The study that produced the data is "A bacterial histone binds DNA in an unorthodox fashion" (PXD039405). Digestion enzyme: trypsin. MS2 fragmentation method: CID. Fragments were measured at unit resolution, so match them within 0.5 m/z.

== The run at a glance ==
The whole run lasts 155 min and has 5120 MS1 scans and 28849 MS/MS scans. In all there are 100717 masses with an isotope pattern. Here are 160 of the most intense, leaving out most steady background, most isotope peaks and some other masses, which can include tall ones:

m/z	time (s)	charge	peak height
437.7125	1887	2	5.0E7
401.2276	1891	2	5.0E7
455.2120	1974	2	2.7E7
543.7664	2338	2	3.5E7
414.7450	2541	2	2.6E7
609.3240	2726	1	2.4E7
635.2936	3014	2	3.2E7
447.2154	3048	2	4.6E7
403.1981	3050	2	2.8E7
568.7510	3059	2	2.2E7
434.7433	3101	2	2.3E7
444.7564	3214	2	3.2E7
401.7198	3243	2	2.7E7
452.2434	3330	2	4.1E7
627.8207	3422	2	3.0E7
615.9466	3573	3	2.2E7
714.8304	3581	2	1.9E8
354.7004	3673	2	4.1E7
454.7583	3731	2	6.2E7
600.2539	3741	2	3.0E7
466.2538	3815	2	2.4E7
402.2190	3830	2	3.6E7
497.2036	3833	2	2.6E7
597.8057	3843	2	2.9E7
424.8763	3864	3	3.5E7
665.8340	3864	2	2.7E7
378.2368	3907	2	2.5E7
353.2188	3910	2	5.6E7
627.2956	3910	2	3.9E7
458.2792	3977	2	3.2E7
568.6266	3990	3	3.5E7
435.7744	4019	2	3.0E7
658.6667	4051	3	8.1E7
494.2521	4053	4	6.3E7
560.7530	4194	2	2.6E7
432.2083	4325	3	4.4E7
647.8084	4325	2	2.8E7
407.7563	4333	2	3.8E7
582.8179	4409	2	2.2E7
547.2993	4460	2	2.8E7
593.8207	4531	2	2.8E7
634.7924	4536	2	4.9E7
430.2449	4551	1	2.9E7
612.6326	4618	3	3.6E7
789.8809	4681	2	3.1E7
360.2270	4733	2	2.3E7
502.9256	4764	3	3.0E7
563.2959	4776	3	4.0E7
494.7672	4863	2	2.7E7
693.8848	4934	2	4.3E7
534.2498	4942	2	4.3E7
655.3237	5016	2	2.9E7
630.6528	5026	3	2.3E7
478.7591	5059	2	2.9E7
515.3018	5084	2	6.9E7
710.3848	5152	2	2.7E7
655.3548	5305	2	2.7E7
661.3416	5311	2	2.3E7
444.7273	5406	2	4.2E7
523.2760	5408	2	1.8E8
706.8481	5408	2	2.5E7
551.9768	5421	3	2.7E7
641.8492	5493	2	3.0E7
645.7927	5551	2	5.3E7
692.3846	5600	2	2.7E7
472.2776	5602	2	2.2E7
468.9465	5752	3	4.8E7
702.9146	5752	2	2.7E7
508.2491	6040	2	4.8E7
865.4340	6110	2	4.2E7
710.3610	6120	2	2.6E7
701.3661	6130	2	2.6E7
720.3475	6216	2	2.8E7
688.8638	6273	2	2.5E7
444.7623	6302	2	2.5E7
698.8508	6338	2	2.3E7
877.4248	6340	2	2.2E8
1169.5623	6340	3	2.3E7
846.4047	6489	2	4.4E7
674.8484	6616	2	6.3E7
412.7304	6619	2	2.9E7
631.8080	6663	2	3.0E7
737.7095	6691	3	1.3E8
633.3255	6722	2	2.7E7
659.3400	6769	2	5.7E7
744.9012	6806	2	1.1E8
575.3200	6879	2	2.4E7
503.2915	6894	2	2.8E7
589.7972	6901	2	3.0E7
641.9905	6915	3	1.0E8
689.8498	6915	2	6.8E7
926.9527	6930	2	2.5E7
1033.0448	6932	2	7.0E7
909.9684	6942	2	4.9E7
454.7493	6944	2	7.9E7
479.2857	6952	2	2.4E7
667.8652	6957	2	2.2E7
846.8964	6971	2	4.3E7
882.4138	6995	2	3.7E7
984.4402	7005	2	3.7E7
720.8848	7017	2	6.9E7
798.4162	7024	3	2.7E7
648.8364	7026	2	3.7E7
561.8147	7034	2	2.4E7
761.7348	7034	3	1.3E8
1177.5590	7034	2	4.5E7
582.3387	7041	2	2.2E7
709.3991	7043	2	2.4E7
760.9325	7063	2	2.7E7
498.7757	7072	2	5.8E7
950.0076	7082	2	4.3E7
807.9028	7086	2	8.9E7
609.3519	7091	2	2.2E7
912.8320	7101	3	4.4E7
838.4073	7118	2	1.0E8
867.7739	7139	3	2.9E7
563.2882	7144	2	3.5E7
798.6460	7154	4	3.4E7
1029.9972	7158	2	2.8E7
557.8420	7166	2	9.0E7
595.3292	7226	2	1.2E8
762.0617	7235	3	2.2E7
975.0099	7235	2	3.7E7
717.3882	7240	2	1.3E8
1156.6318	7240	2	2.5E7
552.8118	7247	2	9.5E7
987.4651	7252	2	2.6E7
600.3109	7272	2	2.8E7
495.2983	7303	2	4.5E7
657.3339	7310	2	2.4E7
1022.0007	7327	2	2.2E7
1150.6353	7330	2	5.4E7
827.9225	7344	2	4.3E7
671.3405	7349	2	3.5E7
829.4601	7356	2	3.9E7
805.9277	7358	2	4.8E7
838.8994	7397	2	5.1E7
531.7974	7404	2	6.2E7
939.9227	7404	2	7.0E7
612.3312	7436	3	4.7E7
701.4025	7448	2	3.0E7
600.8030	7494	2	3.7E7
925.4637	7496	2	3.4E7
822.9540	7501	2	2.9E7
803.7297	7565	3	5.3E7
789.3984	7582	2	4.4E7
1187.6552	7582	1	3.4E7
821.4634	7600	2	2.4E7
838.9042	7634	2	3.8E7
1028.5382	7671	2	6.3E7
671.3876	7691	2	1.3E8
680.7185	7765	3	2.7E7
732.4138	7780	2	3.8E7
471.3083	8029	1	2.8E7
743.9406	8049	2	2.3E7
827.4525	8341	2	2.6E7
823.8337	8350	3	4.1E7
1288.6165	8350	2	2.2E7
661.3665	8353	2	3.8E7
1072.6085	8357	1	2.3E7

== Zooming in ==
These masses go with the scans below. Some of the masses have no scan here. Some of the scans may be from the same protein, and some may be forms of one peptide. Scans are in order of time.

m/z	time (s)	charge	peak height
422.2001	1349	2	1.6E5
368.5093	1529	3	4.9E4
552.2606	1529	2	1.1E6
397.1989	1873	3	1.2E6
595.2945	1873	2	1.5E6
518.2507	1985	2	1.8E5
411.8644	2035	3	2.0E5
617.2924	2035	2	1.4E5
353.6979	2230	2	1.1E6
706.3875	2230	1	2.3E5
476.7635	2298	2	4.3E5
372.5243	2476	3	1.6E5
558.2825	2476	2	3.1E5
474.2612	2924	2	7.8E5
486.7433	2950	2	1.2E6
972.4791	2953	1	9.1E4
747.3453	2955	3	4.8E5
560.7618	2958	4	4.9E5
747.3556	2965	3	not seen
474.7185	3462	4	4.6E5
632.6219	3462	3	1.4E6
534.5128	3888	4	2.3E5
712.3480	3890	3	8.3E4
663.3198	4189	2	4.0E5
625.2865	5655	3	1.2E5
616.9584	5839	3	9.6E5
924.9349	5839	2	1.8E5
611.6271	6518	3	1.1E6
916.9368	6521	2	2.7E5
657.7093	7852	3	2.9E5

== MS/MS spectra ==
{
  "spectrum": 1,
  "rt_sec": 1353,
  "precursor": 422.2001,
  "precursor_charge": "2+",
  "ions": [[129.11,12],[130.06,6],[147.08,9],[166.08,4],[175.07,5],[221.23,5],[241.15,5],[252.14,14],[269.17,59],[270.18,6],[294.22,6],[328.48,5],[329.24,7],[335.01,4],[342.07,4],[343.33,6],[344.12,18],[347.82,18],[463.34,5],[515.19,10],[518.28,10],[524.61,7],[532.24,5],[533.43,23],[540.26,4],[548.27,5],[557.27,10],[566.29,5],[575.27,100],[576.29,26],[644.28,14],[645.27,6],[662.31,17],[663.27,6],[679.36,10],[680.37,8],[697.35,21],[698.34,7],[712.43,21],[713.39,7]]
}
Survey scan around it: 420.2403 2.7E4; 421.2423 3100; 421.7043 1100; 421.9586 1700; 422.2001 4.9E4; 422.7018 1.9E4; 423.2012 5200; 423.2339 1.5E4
Proposed sequence: MHGHSFK
Est. probability: 0.99
Protein: 6-carboxy-5,6,7,8-tetrahydropterin synthase (ygcM, Q6MLY9)
Labelled peaks: 129.11: y1-18, 147.08: y1, 241.15: a2, 252.14: b2-17, 269.17: b2, 294.22: y2, 347.82: y6-18^2+, 463.34: b4, 518.28: y4, 532.24: b5-18, 557.27: y5-18, 575.27: y5, 576.29: y5 isotope, 679.36: b6-18, 697.35: b6, 698.34: b6 isotope, 712.43: y6, 713.39: y6 isotope

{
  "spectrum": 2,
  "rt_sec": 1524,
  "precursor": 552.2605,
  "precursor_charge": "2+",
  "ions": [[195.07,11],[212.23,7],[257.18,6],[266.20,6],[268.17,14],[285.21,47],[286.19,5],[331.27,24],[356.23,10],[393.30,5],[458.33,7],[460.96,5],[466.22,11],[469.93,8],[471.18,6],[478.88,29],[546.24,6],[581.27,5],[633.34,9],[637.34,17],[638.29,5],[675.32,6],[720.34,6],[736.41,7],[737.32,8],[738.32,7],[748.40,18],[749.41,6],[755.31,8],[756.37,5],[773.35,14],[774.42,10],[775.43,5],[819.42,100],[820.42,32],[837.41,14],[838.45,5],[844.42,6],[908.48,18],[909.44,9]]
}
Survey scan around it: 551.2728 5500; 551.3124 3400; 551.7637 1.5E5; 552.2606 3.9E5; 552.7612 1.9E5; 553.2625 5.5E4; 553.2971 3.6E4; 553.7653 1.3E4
Proposed sequence: FHADNSTPSK
Est. probability: 0.99
Protein: Putative esterase/lipase (Bd0737, Q6MPV3)
Labelled peaks: 257.18: a2, 268.17: b2-17, 285.21: b2, 331.27: y3, 356.23: b3, 469.93: y9-18^2+, 471.18: b4, 478.88: y9^2+, 633.34: y6, 748.40: y7, 749.41: y7 isotope, 755.31: b7-18, 773.35: b7, 819.42: y8, 820.42: y8 isotope

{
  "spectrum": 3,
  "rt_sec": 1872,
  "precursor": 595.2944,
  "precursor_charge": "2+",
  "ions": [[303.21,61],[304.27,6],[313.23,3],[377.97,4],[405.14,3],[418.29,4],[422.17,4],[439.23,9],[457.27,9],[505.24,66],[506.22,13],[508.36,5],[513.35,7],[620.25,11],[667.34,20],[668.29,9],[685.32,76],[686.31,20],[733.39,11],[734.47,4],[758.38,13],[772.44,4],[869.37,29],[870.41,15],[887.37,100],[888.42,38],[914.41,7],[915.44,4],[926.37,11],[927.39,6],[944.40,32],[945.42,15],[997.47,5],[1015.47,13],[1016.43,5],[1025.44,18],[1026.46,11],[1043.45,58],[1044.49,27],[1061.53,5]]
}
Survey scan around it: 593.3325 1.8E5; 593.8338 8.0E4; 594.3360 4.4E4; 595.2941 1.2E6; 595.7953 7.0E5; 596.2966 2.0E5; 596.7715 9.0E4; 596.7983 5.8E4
Proposed sequence: EGNRLDSDGVK
Est. probability: 0.99
Protein: Isovaleryl-CoA dehydrogenase (Bd1201, Q6MNP2)
Labelled peaks: 303.21: y3, 418.29: y4, 439.23: b4-18, 457.27: b4, 505.24: y5, 506.22: y5 isotope, 620.25: y6, 667.34: b6-18, 685.32: b6, 686.31: b6 isotope, 733.39: y7, 734.47: y7 isotope, 772.44: b7, 869.37: b8-18, 870.41: b8-18 isotope, 887.37: b8, 888.42: b8 isotope, 926.37: b9-18, 944.40: b9, 945.42: b9 isotope, 1015.47: a10, 1025.44: b10-18, 1043.45: b10, 1044.49: b10 isotope

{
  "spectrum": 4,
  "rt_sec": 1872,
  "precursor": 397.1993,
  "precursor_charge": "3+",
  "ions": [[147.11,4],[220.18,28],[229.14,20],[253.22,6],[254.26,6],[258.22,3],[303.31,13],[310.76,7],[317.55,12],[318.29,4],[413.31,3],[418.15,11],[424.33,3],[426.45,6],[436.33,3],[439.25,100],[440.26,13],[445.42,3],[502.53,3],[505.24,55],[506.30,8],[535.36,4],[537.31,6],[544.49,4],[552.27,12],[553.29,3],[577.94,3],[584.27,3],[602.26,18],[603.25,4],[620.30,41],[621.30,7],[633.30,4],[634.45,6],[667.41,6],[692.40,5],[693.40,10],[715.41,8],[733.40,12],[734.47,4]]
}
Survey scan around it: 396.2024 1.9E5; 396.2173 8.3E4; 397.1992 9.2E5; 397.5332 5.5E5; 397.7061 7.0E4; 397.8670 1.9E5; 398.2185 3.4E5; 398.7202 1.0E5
Same neutral mass as scan 3, in a different charge state and at about the same time. The peaks in common include scan 3's y3, y4, y5, y6 and y7.
Proposed sequence: EGNRLDSDGVK
Est. probability: 0.99
Protein: Isovaleryl-CoA dehydrogenase (Bd1201, Q6MNP2)
Labelled peaks: 147.11: y1, 229.14: y2-17 or b4^2+, 253.22: y5^2+, 303.31: y3, 310.76: y6^2+, 418.15: y4, 439.25: b4-18, 440.26: b4-18 isotope, 445.42: y8^2+, 505.24: y5, 506.30: y5 isotope, 552.27: b5-18, 602.26: y6-18, 620.30: y6, 621.30: y6 isotope, 715.41: y7-18, 733.40: y7, 734.47: y7 isotope

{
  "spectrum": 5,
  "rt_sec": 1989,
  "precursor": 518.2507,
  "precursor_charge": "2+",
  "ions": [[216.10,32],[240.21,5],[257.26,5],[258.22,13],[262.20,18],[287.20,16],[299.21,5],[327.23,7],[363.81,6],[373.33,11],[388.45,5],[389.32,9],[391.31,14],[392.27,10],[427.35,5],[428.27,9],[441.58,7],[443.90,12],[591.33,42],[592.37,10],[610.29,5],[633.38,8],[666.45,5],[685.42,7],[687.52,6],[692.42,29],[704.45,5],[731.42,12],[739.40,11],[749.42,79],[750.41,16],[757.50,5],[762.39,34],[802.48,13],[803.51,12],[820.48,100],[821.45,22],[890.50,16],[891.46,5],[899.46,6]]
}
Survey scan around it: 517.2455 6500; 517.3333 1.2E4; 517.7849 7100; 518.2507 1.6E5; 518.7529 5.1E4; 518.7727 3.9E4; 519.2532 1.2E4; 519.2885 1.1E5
Proposed sequence: TNAGTSLEDK
Est. probability: 0.99
Protein: Putative esterase/lipase (Bd0737, Q6MPV3)
Labelled peaks: 216.10: b2, 262.20: y2, 287.20: b3, 327.23: b4-17, 391.31: y3, 427.35: b5-18, 428.27: b5-17, 591.33: y5, 592.37: y5 isotope, 692.42: y6, 731.42: y7-18, 749.42: y7, 750.41: y7 isotope, 757.50: b8-17, 802.48: y8-18, 820.48: y8, 821.45: y8 isotope

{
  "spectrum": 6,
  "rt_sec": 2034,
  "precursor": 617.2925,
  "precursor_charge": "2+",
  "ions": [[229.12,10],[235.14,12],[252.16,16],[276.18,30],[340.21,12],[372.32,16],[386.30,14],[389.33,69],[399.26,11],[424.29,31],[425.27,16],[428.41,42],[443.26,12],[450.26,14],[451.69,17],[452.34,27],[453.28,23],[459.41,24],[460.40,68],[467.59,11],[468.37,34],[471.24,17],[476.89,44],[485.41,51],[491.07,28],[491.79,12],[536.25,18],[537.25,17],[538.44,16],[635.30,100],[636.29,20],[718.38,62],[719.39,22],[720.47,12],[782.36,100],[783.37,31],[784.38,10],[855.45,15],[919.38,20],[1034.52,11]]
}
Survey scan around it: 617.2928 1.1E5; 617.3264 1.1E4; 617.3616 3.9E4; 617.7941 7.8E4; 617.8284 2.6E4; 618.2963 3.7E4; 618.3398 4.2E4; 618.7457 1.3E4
Proposed sequence: SLNHFGQM[+15.9949]QR
Est. probability: 0.90
Protein: Isovaleryl-CoA dehydrogenase (Bd1201, Q6MNP2)
Labelled peaks: 424.29: a4, 450.26: y3, 452.34: b4, 460.40: y7^2+, 635.30: y5, 636.29: y5 isotope, 782.36: y6, 783.37: y6 isotope, 919.38: y7

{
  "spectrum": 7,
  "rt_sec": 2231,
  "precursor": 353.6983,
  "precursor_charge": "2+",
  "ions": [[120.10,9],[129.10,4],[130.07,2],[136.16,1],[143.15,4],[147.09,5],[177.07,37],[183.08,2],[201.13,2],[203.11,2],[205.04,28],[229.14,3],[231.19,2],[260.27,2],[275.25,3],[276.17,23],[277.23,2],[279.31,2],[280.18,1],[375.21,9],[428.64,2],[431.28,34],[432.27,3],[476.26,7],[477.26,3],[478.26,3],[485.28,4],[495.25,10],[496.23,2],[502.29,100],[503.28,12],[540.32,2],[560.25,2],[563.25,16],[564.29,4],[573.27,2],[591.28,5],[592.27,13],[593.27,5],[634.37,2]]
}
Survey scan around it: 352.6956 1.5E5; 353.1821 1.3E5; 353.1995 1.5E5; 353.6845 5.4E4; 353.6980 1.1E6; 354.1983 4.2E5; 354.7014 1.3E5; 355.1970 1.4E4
Proposed sequence: GFAVGQK
Est. probability: 0.99
Protein: Isovaleryl-CoA dehydrogenase (Bd1201, Q6MNP2)
Labelled peaks: 120.10: immonium F, 129.10: y1-18, 147.09: y1, 177.07: a2, 205.04: b2, 275.25: y2, 276.17: b3, 375.21: b4, 431.28: y4, 432.27: b5, 485.28: y5-17, 502.29: y5, 503.28: y5 isotope, 560.25: b6

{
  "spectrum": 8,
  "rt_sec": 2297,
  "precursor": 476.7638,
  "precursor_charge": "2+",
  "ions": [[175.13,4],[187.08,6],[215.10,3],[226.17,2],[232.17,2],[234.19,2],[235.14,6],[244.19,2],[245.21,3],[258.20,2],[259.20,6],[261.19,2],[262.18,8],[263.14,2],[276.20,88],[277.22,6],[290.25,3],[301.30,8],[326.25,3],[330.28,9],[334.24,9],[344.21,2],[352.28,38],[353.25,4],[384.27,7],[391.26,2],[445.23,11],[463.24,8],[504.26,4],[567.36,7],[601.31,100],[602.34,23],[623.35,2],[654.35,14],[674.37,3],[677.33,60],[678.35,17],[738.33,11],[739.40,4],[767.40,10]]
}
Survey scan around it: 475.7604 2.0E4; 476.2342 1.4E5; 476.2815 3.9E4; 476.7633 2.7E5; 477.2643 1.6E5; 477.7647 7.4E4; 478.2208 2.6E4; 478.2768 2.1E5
Proposed sequence: TLHPLDTR
Est. probability: 0.99
Protein: Putative esterase/lipase (Bd0737, Q6MPV3)
Labelled peaks: 175.13: y1, 187.08: a2, 215.10: b2, 258.20: y2-18, 259.20: y2-17, 276.20: y2, 301.30: y5^2+, 330.28: b6-18^2+, 334.24: b3-18, 352.28: b3, 353.25: b3 isotope, 391.26: y3, 504.26: y4, 601.31: y5, 602.34: y5 isotope, 677.33: b6, 678.35: b6 isotope, 738.33: y6, 739.40: y6 isotope

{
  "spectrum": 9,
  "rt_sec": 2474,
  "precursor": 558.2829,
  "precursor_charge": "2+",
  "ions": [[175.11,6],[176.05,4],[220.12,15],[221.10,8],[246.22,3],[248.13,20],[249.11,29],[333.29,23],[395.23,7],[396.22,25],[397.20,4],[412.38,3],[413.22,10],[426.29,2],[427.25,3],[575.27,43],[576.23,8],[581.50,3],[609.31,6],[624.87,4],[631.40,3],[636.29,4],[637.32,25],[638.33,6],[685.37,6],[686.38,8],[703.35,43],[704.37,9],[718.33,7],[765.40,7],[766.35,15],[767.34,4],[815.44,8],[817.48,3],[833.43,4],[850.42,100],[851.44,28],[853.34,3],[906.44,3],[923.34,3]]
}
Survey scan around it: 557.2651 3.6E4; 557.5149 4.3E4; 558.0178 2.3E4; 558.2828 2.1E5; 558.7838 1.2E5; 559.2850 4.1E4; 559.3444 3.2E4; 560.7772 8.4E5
Proposed sequence: QHFQIESAR
Est. probability: 0.99
Protein: 6-carboxy-5,6,7,8-tetrahydropterin synthase (ygcM, Q6MLY9)
Labelled peaks: 175.11: y1, 246.22: y2, 248.13: b2-18, 249.11: b2-17, 333.29: y3, 395.23: b3-18, 396.22: b3-17, 397.20: b3-17 isotope, 413.22: b3, 575.27: y5, 576.23: y5 isotope, 636.29: b5-18, 637.32: b5-17, 638.33: b5-17 isotope, 685.37: y6-18, 686.38: y6-17, 703.35: y6, 704.37: y6 isotope, 765.40: b6-18, 766.35: b6-17, 767.34: b6-17 isotope, 833.43: y7-17, 850.42: y7, 851.44: y7 isotope, 853.34: b7-17, 923.34: b8-18

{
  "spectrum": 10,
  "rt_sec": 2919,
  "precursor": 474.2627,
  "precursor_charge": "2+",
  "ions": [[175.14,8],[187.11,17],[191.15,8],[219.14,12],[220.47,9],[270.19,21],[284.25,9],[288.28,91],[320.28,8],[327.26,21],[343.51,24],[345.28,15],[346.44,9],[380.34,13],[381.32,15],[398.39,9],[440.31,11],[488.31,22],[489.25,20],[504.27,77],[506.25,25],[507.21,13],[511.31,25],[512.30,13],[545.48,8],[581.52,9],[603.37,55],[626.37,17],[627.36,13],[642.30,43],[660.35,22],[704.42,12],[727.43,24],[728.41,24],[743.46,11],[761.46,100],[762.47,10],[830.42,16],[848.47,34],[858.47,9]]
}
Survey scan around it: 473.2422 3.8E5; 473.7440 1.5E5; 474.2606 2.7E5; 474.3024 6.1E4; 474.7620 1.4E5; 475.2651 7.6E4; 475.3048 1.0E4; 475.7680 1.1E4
Proposed sequence: VSGTVTDIR
Est. probability: 0.99
Protein: Putative esterase/lipase (Bd0737, Q6MPV3)
Labelled peaks: 175.14: y1, 187.11: b2, 270.19: y2-18, 288.28: y2, 327.26: b4-18, 345.28: b4, 381.32: y7^2+, 504.27: y4, 603.37: y5, 642.30: b7-18, 660.35: b7, 704.42: y6, 743.46: y7-18, 761.46: y7, 762.47: y7 isotope, 830.42: y8-18, 848.47: y8

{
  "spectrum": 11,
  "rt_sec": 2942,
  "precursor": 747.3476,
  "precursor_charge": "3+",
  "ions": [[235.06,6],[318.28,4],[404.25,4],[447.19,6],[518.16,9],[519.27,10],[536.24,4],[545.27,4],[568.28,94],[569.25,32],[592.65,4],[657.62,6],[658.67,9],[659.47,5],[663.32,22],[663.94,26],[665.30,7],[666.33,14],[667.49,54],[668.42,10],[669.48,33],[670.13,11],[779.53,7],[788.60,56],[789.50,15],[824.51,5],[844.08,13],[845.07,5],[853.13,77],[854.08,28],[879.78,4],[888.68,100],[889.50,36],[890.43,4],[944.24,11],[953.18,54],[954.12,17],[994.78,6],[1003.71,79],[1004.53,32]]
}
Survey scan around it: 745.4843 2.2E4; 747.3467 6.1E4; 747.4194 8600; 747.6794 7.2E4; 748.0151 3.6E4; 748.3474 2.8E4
Proposed sequence: SFTEAEIEPQAHEHDRSEK
Est. probability: 0.90
Protein: Isovaleryl-CoA dehydrogenase (Bd1201, Q6MNP2)
Labelled peaks: 235.06: b2, 447.19: b4-18, 518.16: b5-18, 519.27: y4, 536.24: b5, 658.67: y11-18^2+ or y11-17^2+, 665.30: b6, 667.49: y11^2+, 669.48: y17^3+, 779.53: y13-18^2+, 788.60: y13^2+, 844.08: y14-18^2+, 853.13: y14^2+, 888.68: y15^2+, 944.24: y16-18^2+, 953.18: y16^2+, 1003.71: y17^2+

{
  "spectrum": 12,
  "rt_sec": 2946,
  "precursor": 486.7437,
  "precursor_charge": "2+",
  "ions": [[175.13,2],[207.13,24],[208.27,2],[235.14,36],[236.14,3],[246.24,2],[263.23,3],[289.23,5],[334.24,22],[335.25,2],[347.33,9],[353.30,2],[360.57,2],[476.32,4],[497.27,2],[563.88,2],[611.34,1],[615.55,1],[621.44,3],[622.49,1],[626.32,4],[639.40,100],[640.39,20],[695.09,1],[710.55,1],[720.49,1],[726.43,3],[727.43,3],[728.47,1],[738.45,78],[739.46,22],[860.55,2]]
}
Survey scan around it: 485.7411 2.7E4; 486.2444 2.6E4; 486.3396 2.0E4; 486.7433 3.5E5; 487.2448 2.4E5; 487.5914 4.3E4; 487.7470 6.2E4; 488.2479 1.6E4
Proposed sequence: AYVYETAR
Est. probability: 0.99
Protein: Isovaleryl-CoA dehydrogenase (Bd1201, Q6MNP2)
Labelled peaks: 175.13: y1, 207.13: a2, 235.14: b2, 246.24: y2, 334.24: b3, 347.33: y3, 476.32: y4, 497.27: b4, 621.44: y5-18, 622.49: y5-18 isotope, 626.32: b5, 639.40: y5, 640.39: y5 isotope, 727.43: b6, 728.47: b6 isotope, 738.45: y6, 739.46: y6 isotope

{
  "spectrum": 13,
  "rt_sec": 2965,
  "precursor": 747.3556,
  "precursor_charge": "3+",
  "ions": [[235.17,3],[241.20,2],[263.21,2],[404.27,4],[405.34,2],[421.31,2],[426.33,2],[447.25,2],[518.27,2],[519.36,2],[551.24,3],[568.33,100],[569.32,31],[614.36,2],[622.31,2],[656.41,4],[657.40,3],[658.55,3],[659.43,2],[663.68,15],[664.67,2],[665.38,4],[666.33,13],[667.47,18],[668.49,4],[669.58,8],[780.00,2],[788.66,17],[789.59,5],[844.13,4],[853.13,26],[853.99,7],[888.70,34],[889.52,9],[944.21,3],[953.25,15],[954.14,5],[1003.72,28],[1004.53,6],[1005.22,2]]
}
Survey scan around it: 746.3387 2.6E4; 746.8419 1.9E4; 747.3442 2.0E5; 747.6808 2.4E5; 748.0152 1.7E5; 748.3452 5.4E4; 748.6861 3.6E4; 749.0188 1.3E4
Same precursor as scan 11 and at about the same time. Recurring here: that scan's b6, y11^2+, y13^2+, y14^2+, y15^2+, y16^2+, y17^2+ and y17^3+.
Proposed sequence: SFTEAEIEPQAHEHDRSEK
Est. probability: 0.90
Protein: Isovaleryl-CoA dehydrogenase (Bd1201, Q6MNP2)
Labelled peaks: 235.17: b2, 447.25: b4-18, 665.38: b6, 667.47: y11^2+, 669.58: y17^3+, 788.66: y13^2+, 844.13: y14-18^2+, 853.13: y14^2+, 888.70: y15^2+, 953.25: y16^2+, 1003.72: y17^2+

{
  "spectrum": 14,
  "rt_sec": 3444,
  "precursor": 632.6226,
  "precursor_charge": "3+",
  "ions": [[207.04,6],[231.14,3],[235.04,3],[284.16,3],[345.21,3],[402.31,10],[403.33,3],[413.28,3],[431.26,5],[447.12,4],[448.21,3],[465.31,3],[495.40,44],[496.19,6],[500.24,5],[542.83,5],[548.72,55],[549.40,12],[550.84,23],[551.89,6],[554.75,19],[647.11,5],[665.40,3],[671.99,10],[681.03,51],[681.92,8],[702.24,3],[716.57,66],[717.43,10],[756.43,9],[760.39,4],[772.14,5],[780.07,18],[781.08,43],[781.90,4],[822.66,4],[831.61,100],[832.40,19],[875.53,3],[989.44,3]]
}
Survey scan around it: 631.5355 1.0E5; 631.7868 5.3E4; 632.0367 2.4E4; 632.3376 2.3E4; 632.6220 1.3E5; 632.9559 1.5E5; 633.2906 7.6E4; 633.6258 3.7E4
Relative to scan 11, this peptide measures about 344.17 Da lighter. Recurring here: that scan's b2 and b6. Moved by the same mass, divided by the ion's charge: that scan's y11^2+ to 495.40 (y8^2+ here), y14^2+ to 681.03 (y11^2+ here), y15^2+ to 716.57 (y12^2+ here), y16^2+ to 781.08 (y13^2+ here), y17^2+ to 831.61 (y14^2+ here).
Proposed sequence: SFTEAEIEPQAHEHDR
Est. probability: 0.90
Protein: Isovaleryl-CoA dehydrogenase (Bd1201, Q6MNP2)
Labelled peaks: 207.04: a2, 235.04: b2, 465.31: b4, 495.40: y8^2+, 550.84: y9-18^2+, 554.75: y14^3+, 665.40: b6, 671.99: y11-18^2+, 681.03: y11^2+, 716.57: y12^2+, 760.39: b7-18, 781.08: y13^2+, 831.61: y14^2+, 989.44: y8

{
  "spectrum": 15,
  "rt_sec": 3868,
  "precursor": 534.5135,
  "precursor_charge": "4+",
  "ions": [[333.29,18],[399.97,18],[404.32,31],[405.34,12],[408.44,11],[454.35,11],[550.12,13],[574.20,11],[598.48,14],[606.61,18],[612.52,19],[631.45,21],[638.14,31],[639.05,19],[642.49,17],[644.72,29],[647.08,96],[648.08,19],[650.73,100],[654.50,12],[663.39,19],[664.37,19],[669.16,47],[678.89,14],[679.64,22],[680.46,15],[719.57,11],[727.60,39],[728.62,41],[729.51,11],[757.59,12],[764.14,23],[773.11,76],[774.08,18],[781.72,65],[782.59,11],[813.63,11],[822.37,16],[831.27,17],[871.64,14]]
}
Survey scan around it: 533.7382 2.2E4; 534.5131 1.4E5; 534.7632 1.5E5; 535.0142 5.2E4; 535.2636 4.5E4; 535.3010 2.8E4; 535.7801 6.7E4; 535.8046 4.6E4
Proposed sequence: WNEHIYPPHTTQGVAAGEK
Est. probability: 0.99
Protein: Putative esterase/lipase (Bd0737, Q6MPV3)
Labelled peaks: 333.29: y3, 404.32: y4, 405.34: y4 isotope, 550.12: y11^2+, 574.20: y6, 598.48: y12^2+, 631.45: y7, 638.14: b10^2+ or y13-18^2+, 647.08: y13^2+, 650.73: y18^3+, 663.39: b5-17, 728.62: y14^2+, 781.72: b13^2+, 831.27: b14^2+

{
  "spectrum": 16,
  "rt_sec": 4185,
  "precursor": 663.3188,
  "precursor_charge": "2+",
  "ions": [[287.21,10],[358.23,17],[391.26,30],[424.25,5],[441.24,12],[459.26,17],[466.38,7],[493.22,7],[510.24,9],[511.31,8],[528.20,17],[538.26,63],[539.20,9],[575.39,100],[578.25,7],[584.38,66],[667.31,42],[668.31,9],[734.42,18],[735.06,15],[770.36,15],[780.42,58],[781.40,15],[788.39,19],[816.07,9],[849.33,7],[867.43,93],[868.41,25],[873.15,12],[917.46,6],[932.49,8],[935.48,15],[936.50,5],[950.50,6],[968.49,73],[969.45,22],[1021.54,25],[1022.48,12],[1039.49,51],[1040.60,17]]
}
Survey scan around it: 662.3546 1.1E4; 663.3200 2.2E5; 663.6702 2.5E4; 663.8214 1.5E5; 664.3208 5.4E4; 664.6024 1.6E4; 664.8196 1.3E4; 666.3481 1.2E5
Proposed sequence: SAQATSLEFSER
Est. probability: 0.99
Protein: Putative esterase/lipase (Bd0737, Q6MPV3)
Labelled peaks: 287.21: b3, 358.23: b4, 391.26: y3, 441.24: b5-18, 459.26: b5, 528.20: b6-18, 538.26: y4, 539.20: y4 isotope, 584.38: y10^2+, 667.31: y5, 668.31: y5 isotope, 770.36: b8-18, 780.42: y6, 781.40: y6 isotope, 788.39: b8, 849.33: y7-18, 867.43: y7, 868.41: y7 isotope, 917.46: b9-18, 935.48: b9, 936.50: b9 isotope, 950.50: y8-18, 968.49: y8, 969.45: y8 isotope, 1021.54: y9-18, 1039.49: y9, 1040.60: y9 isotope

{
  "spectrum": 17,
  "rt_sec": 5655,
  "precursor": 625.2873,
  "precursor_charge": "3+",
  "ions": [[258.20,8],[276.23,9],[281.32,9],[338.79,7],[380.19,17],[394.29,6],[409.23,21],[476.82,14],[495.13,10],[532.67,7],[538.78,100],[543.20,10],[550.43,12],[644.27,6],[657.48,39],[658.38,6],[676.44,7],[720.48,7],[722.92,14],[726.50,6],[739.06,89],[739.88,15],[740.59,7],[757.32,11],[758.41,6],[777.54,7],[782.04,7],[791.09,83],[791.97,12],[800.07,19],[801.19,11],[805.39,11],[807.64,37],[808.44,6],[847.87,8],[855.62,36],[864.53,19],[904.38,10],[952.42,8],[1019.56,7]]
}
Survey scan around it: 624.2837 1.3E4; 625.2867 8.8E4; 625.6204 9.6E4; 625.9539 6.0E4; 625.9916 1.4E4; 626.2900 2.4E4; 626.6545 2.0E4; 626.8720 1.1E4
Proposed sequence: EMHYTLFFEDREEK
Est. probability: 0.99
Protein: Putative esterase/lipase (Bd0737, Q6MPV3)
Labelled peaks: 258.20: y2-18, 276.23: y2, 281.32: b4^2+ or y4^2+, 338.79: y5^2+, 380.19: b3-18, 476.82: y7^2+, 538.78: y12^3+, 543.20: b4-18 or y4-18, 550.43: y8^2+, 644.27: b5-18, 657.48: y10^2+ or b10^2+, 676.44: y5, 726.50: b11-18^2+, 739.06: y11^2+, 757.32: b6-18, 758.41: b6-18 isotope, 791.09: b12-18^2+, 800.07: b12^2+, 805.39: y6, 807.64: y12^2+, 855.62: b13-18^2+, 864.53: b13^2+, 904.38: b7-18, 952.42: y7

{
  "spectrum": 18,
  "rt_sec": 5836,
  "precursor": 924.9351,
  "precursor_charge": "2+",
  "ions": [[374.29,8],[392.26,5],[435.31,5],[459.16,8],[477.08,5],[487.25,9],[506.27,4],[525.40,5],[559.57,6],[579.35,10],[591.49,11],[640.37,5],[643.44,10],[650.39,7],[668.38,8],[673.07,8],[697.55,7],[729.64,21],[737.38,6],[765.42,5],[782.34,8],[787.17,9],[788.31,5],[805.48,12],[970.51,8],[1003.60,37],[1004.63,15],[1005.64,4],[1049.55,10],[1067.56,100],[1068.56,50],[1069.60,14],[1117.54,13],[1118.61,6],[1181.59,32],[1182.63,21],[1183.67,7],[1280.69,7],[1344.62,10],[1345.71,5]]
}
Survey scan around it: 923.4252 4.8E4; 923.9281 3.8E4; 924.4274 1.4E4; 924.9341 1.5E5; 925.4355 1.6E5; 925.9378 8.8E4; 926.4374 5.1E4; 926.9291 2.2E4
Proposed sequence: EFDLYNPTPEHAM[+15.9949]LR
Est. probability: 0.99
Protein: Isovaleryl-CoA dehydrogenase (Bd1201, Q6MNP2)
Labelled peaks: 374.29: b3-18, 392.26: b3, 435.31: y3, 487.25: b4-18, 506.27: y4, 525.40: y9-18^2+, 591.49: y10^2+, 640.37: a5, 643.44: y5, 650.39: b5-18, 668.38: b5, 673.07: y11^2+, 729.64: y12^2+, 765.42: b6-17, 782.34: b6, 787.17: y13^2+, 970.51: y8, 1049.55: y9-18 or a9, 1067.56: y9, 1068.56: y9 isotope, 1181.59: y10, 1182.63: y10 isotope, 1344.62: y11, 1345.71: y11 isotope

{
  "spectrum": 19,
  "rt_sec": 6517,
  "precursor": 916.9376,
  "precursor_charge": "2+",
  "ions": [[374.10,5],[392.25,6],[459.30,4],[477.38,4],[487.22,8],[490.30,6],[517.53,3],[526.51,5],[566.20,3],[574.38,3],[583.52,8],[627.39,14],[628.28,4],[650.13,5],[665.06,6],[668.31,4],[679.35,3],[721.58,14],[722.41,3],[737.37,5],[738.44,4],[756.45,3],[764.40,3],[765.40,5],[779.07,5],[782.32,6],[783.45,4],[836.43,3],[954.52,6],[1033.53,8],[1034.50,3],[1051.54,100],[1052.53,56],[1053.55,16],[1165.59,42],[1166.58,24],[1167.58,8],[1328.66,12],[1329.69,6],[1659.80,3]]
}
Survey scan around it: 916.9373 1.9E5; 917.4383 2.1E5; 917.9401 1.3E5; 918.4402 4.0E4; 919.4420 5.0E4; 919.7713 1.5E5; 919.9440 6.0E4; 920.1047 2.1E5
Relative to scan 18, the neutral mass is about 16.00 Da lighter. Recurring here: that scan's b3, b5 and b6. Moved by the same mass: that scan's y4 to 490.30, y5 to 627.39, y8 to 954.52, y9 to 1051.54, y10 to 1165.59.
Proposed sequence: EFDLYNPTPEHAMLR
Est. probability: 0.99
Protein: Isovaleryl-CoA dehydrogenase (Bd1201, Q6MNP2)
Labelled peaks: 374.10: b3-18, 392.25: b3, 477.38: a4, 487.22: b4-18, 490.30: y4, 526.51: y9^2+, 574.38: y10-18^2+, 583.52: y10^2+, 627.39: y5, 628.28: y5 isotope, 665.06: y11^2+, 668.31: b5, 721.58: y12^2+, 756.45: y6, 764.40: b6-18, 765.40: b6-17, 779.07: y13^2+, 782.32: b6, 783.45: b6 isotope, 836.43: y7-17, 954.52: y8, 1033.53: y9-18, 1051.54: y9, 1052.53: y9 isotope, 1165.59: y10, 1166.58: y10 isotope, 1328.66: y11, 1329.69: y11 isotope

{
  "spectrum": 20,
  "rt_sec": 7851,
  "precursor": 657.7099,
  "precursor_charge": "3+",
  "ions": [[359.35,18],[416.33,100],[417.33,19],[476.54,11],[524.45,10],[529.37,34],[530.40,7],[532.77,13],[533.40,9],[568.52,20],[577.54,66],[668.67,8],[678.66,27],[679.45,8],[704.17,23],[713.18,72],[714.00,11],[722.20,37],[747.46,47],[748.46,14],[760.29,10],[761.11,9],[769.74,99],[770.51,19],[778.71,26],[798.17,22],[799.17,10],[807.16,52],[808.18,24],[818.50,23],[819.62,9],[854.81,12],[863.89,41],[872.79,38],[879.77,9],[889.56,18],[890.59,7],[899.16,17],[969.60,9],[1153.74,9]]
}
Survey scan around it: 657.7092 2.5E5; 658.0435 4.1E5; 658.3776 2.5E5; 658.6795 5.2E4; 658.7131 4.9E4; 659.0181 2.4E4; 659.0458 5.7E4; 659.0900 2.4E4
Proposed sequence: NLELERLTLAAMSLGIAR
Est. probability: 0.50
Could also be: NLEIERLTLAAMSLGIAR, 0.50
These differ only by I and L, which have the same mass.
Protein: Isovaleryl-CoA dehydrogenase (Bd1201, Q6MNP2)
Labelled peaks for the leading candidate: 359.35: y3, 416.33: y4, 417.33: y4 isotope, 529.37: y5, 530.40: y5 isotope, 568.52: b10-18^2+, 577.54: b10^2+, 678.66: b12^2+, 713.18: b13-18^2+, 722.20: b13^2+, 747.46: y7, 748.46: y7 isotope, 778.71: b14^2+, 798.17: b15-18^2+, 807.16: b15^2+, 818.50: y8, 819.62: y8 isotope, 863.89: b16^2+, 872.79: y16^2+, 889.56: y9, 890.59: y9 isotope, 899.16: b17^2+, 969.60: b8, 1153.74: b10

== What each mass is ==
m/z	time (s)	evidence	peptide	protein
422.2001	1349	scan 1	MHGHSFK	ygcM
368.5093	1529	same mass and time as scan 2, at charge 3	FHADNSTPSK	Putative esterase/lipase (Q6MPV3)
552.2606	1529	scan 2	FHADNSTPSK	Putative esterase/lipase (Q6MPV3)
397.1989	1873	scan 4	EGNRLDSDGVK	Isovaleryl-CoA dehydrogenase (Q6MNP2)
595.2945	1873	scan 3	EGNRLDSDGVK	Isovaleryl-CoA dehydrogenase (Q6MNP2)
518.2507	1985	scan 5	TNAGTSLEDK	Putative esterase/lipase (Q6MPV3)
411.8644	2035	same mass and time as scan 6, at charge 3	SLNHFGQM[+15.9949]QR	Isovaleryl-CoA dehydrogenase (Q6MNP2)
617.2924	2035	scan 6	SLNHFGQM[+15.9949]QR	Isovaleryl-CoA dehydrogenase (Q6MNP2)
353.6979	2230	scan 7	GFAVGQK	Isovaleryl-CoA dehydrogenase (Q6MNP2)
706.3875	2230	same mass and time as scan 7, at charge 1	GFAVGQK	Isovaleryl-CoA dehydrogenase (Q6MNP2)
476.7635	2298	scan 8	TLHPLDTR	Putative esterase/lipase (Q6MPV3)
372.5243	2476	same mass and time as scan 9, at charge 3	QHFQIESAR	ygcM
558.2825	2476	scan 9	QHFQIESAR	ygcM
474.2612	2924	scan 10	VSGTVTDIR	Putative esterase/lipase (Q6MPV3)
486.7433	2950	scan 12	AYVYETAR	Isovaleryl-CoA dehydrogenase (Q6MNP2)
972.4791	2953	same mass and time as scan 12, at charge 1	AYVYETAR	Isovaleryl-CoA dehydrogenase (Q6MNP2)
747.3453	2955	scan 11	SFTEAEIEPQAHEHDRSEK	Isovaleryl-CoA dehydrogenase (Q6MNP2)
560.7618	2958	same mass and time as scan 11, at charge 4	SFTEAEIEPQAHEHDRSEK	Isovaleryl-CoA dehydrogenase (Q6MNP2)
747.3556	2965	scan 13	SFTEAEIEPQAHEHDRSEK	Isovaleryl-CoA dehydrogenase (Q6MNP2)
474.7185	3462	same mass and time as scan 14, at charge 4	SFTEAEIEPQAHEHDR	Isovaleryl-CoA dehydrogenase (Q6MNP2)
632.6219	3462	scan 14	SFTEAEIEPQAHEHDR	Isovaleryl-CoA dehydrogenase (Q6MNP2)
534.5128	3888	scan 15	WNEHIYPPHTTQGVAAGEK	Putative esterase/lipase (Q6MPV3)
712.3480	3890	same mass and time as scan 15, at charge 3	WNEHIYPPHTTQGVAAGEK	Putative esterase/lipase (Q6MPV3)
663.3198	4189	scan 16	SAQATSLEFSER	Putative esterase/lipase (Q6MPV3)
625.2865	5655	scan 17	EMHYTLFFEDREEK	Putative esterase/lipase (Q6MPV3)
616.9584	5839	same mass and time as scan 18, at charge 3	EFDLYNPTPEHAM[+15.9949]LR	Isovaleryl-CoA dehydrogenase (Q6MNP2)
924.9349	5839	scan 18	EFDLYNPTPEHAM[+15.9949]LR	Isovaleryl-CoA dehydrogenase (Q6MNP2)
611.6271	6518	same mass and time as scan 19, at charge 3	EFDLYNPTPEHAMLR	Isovaleryl-CoA dehydrogenase (Q6MNP2)
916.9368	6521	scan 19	EFDLYNPTPEHAMLR	Isovaleryl-CoA dehydrogenase (Q6MNP2)
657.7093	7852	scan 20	NLELERLTLAAMSLGIAR (I or L uncertain)	Isovaleryl-CoA dehydrogenase (Q6MNP2)

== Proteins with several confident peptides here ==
- Scans 1 and 9: 2 peptides of 6-carboxy-5,6,7,8-tetrahydropterin synthase (ygcM, Q6MLY9). These scans cover residues 22-30 and 44-50 of its 135 residues.
- Scans 2, 5, 8, 10, 15, 16 and 17: 7 peptides of Putative esterase/lipase (Bd0737, Q6MPV3). These scans cover residues 2-13, 62-80, 109-122, 188-197 and 227-253 of its 600 residues.
- Scans 3, 4, 6, 7, 11, 12, 13, 14, 18, 19 and 20: 8 peptides of Isovaleryl-CoA dehydrogenase (Bd1201, Q6MNP2). These scans cover residues 33-47, 52-70, 232-238, 279-296, 315-324, 338-345 and 352-362 of its 428 residues.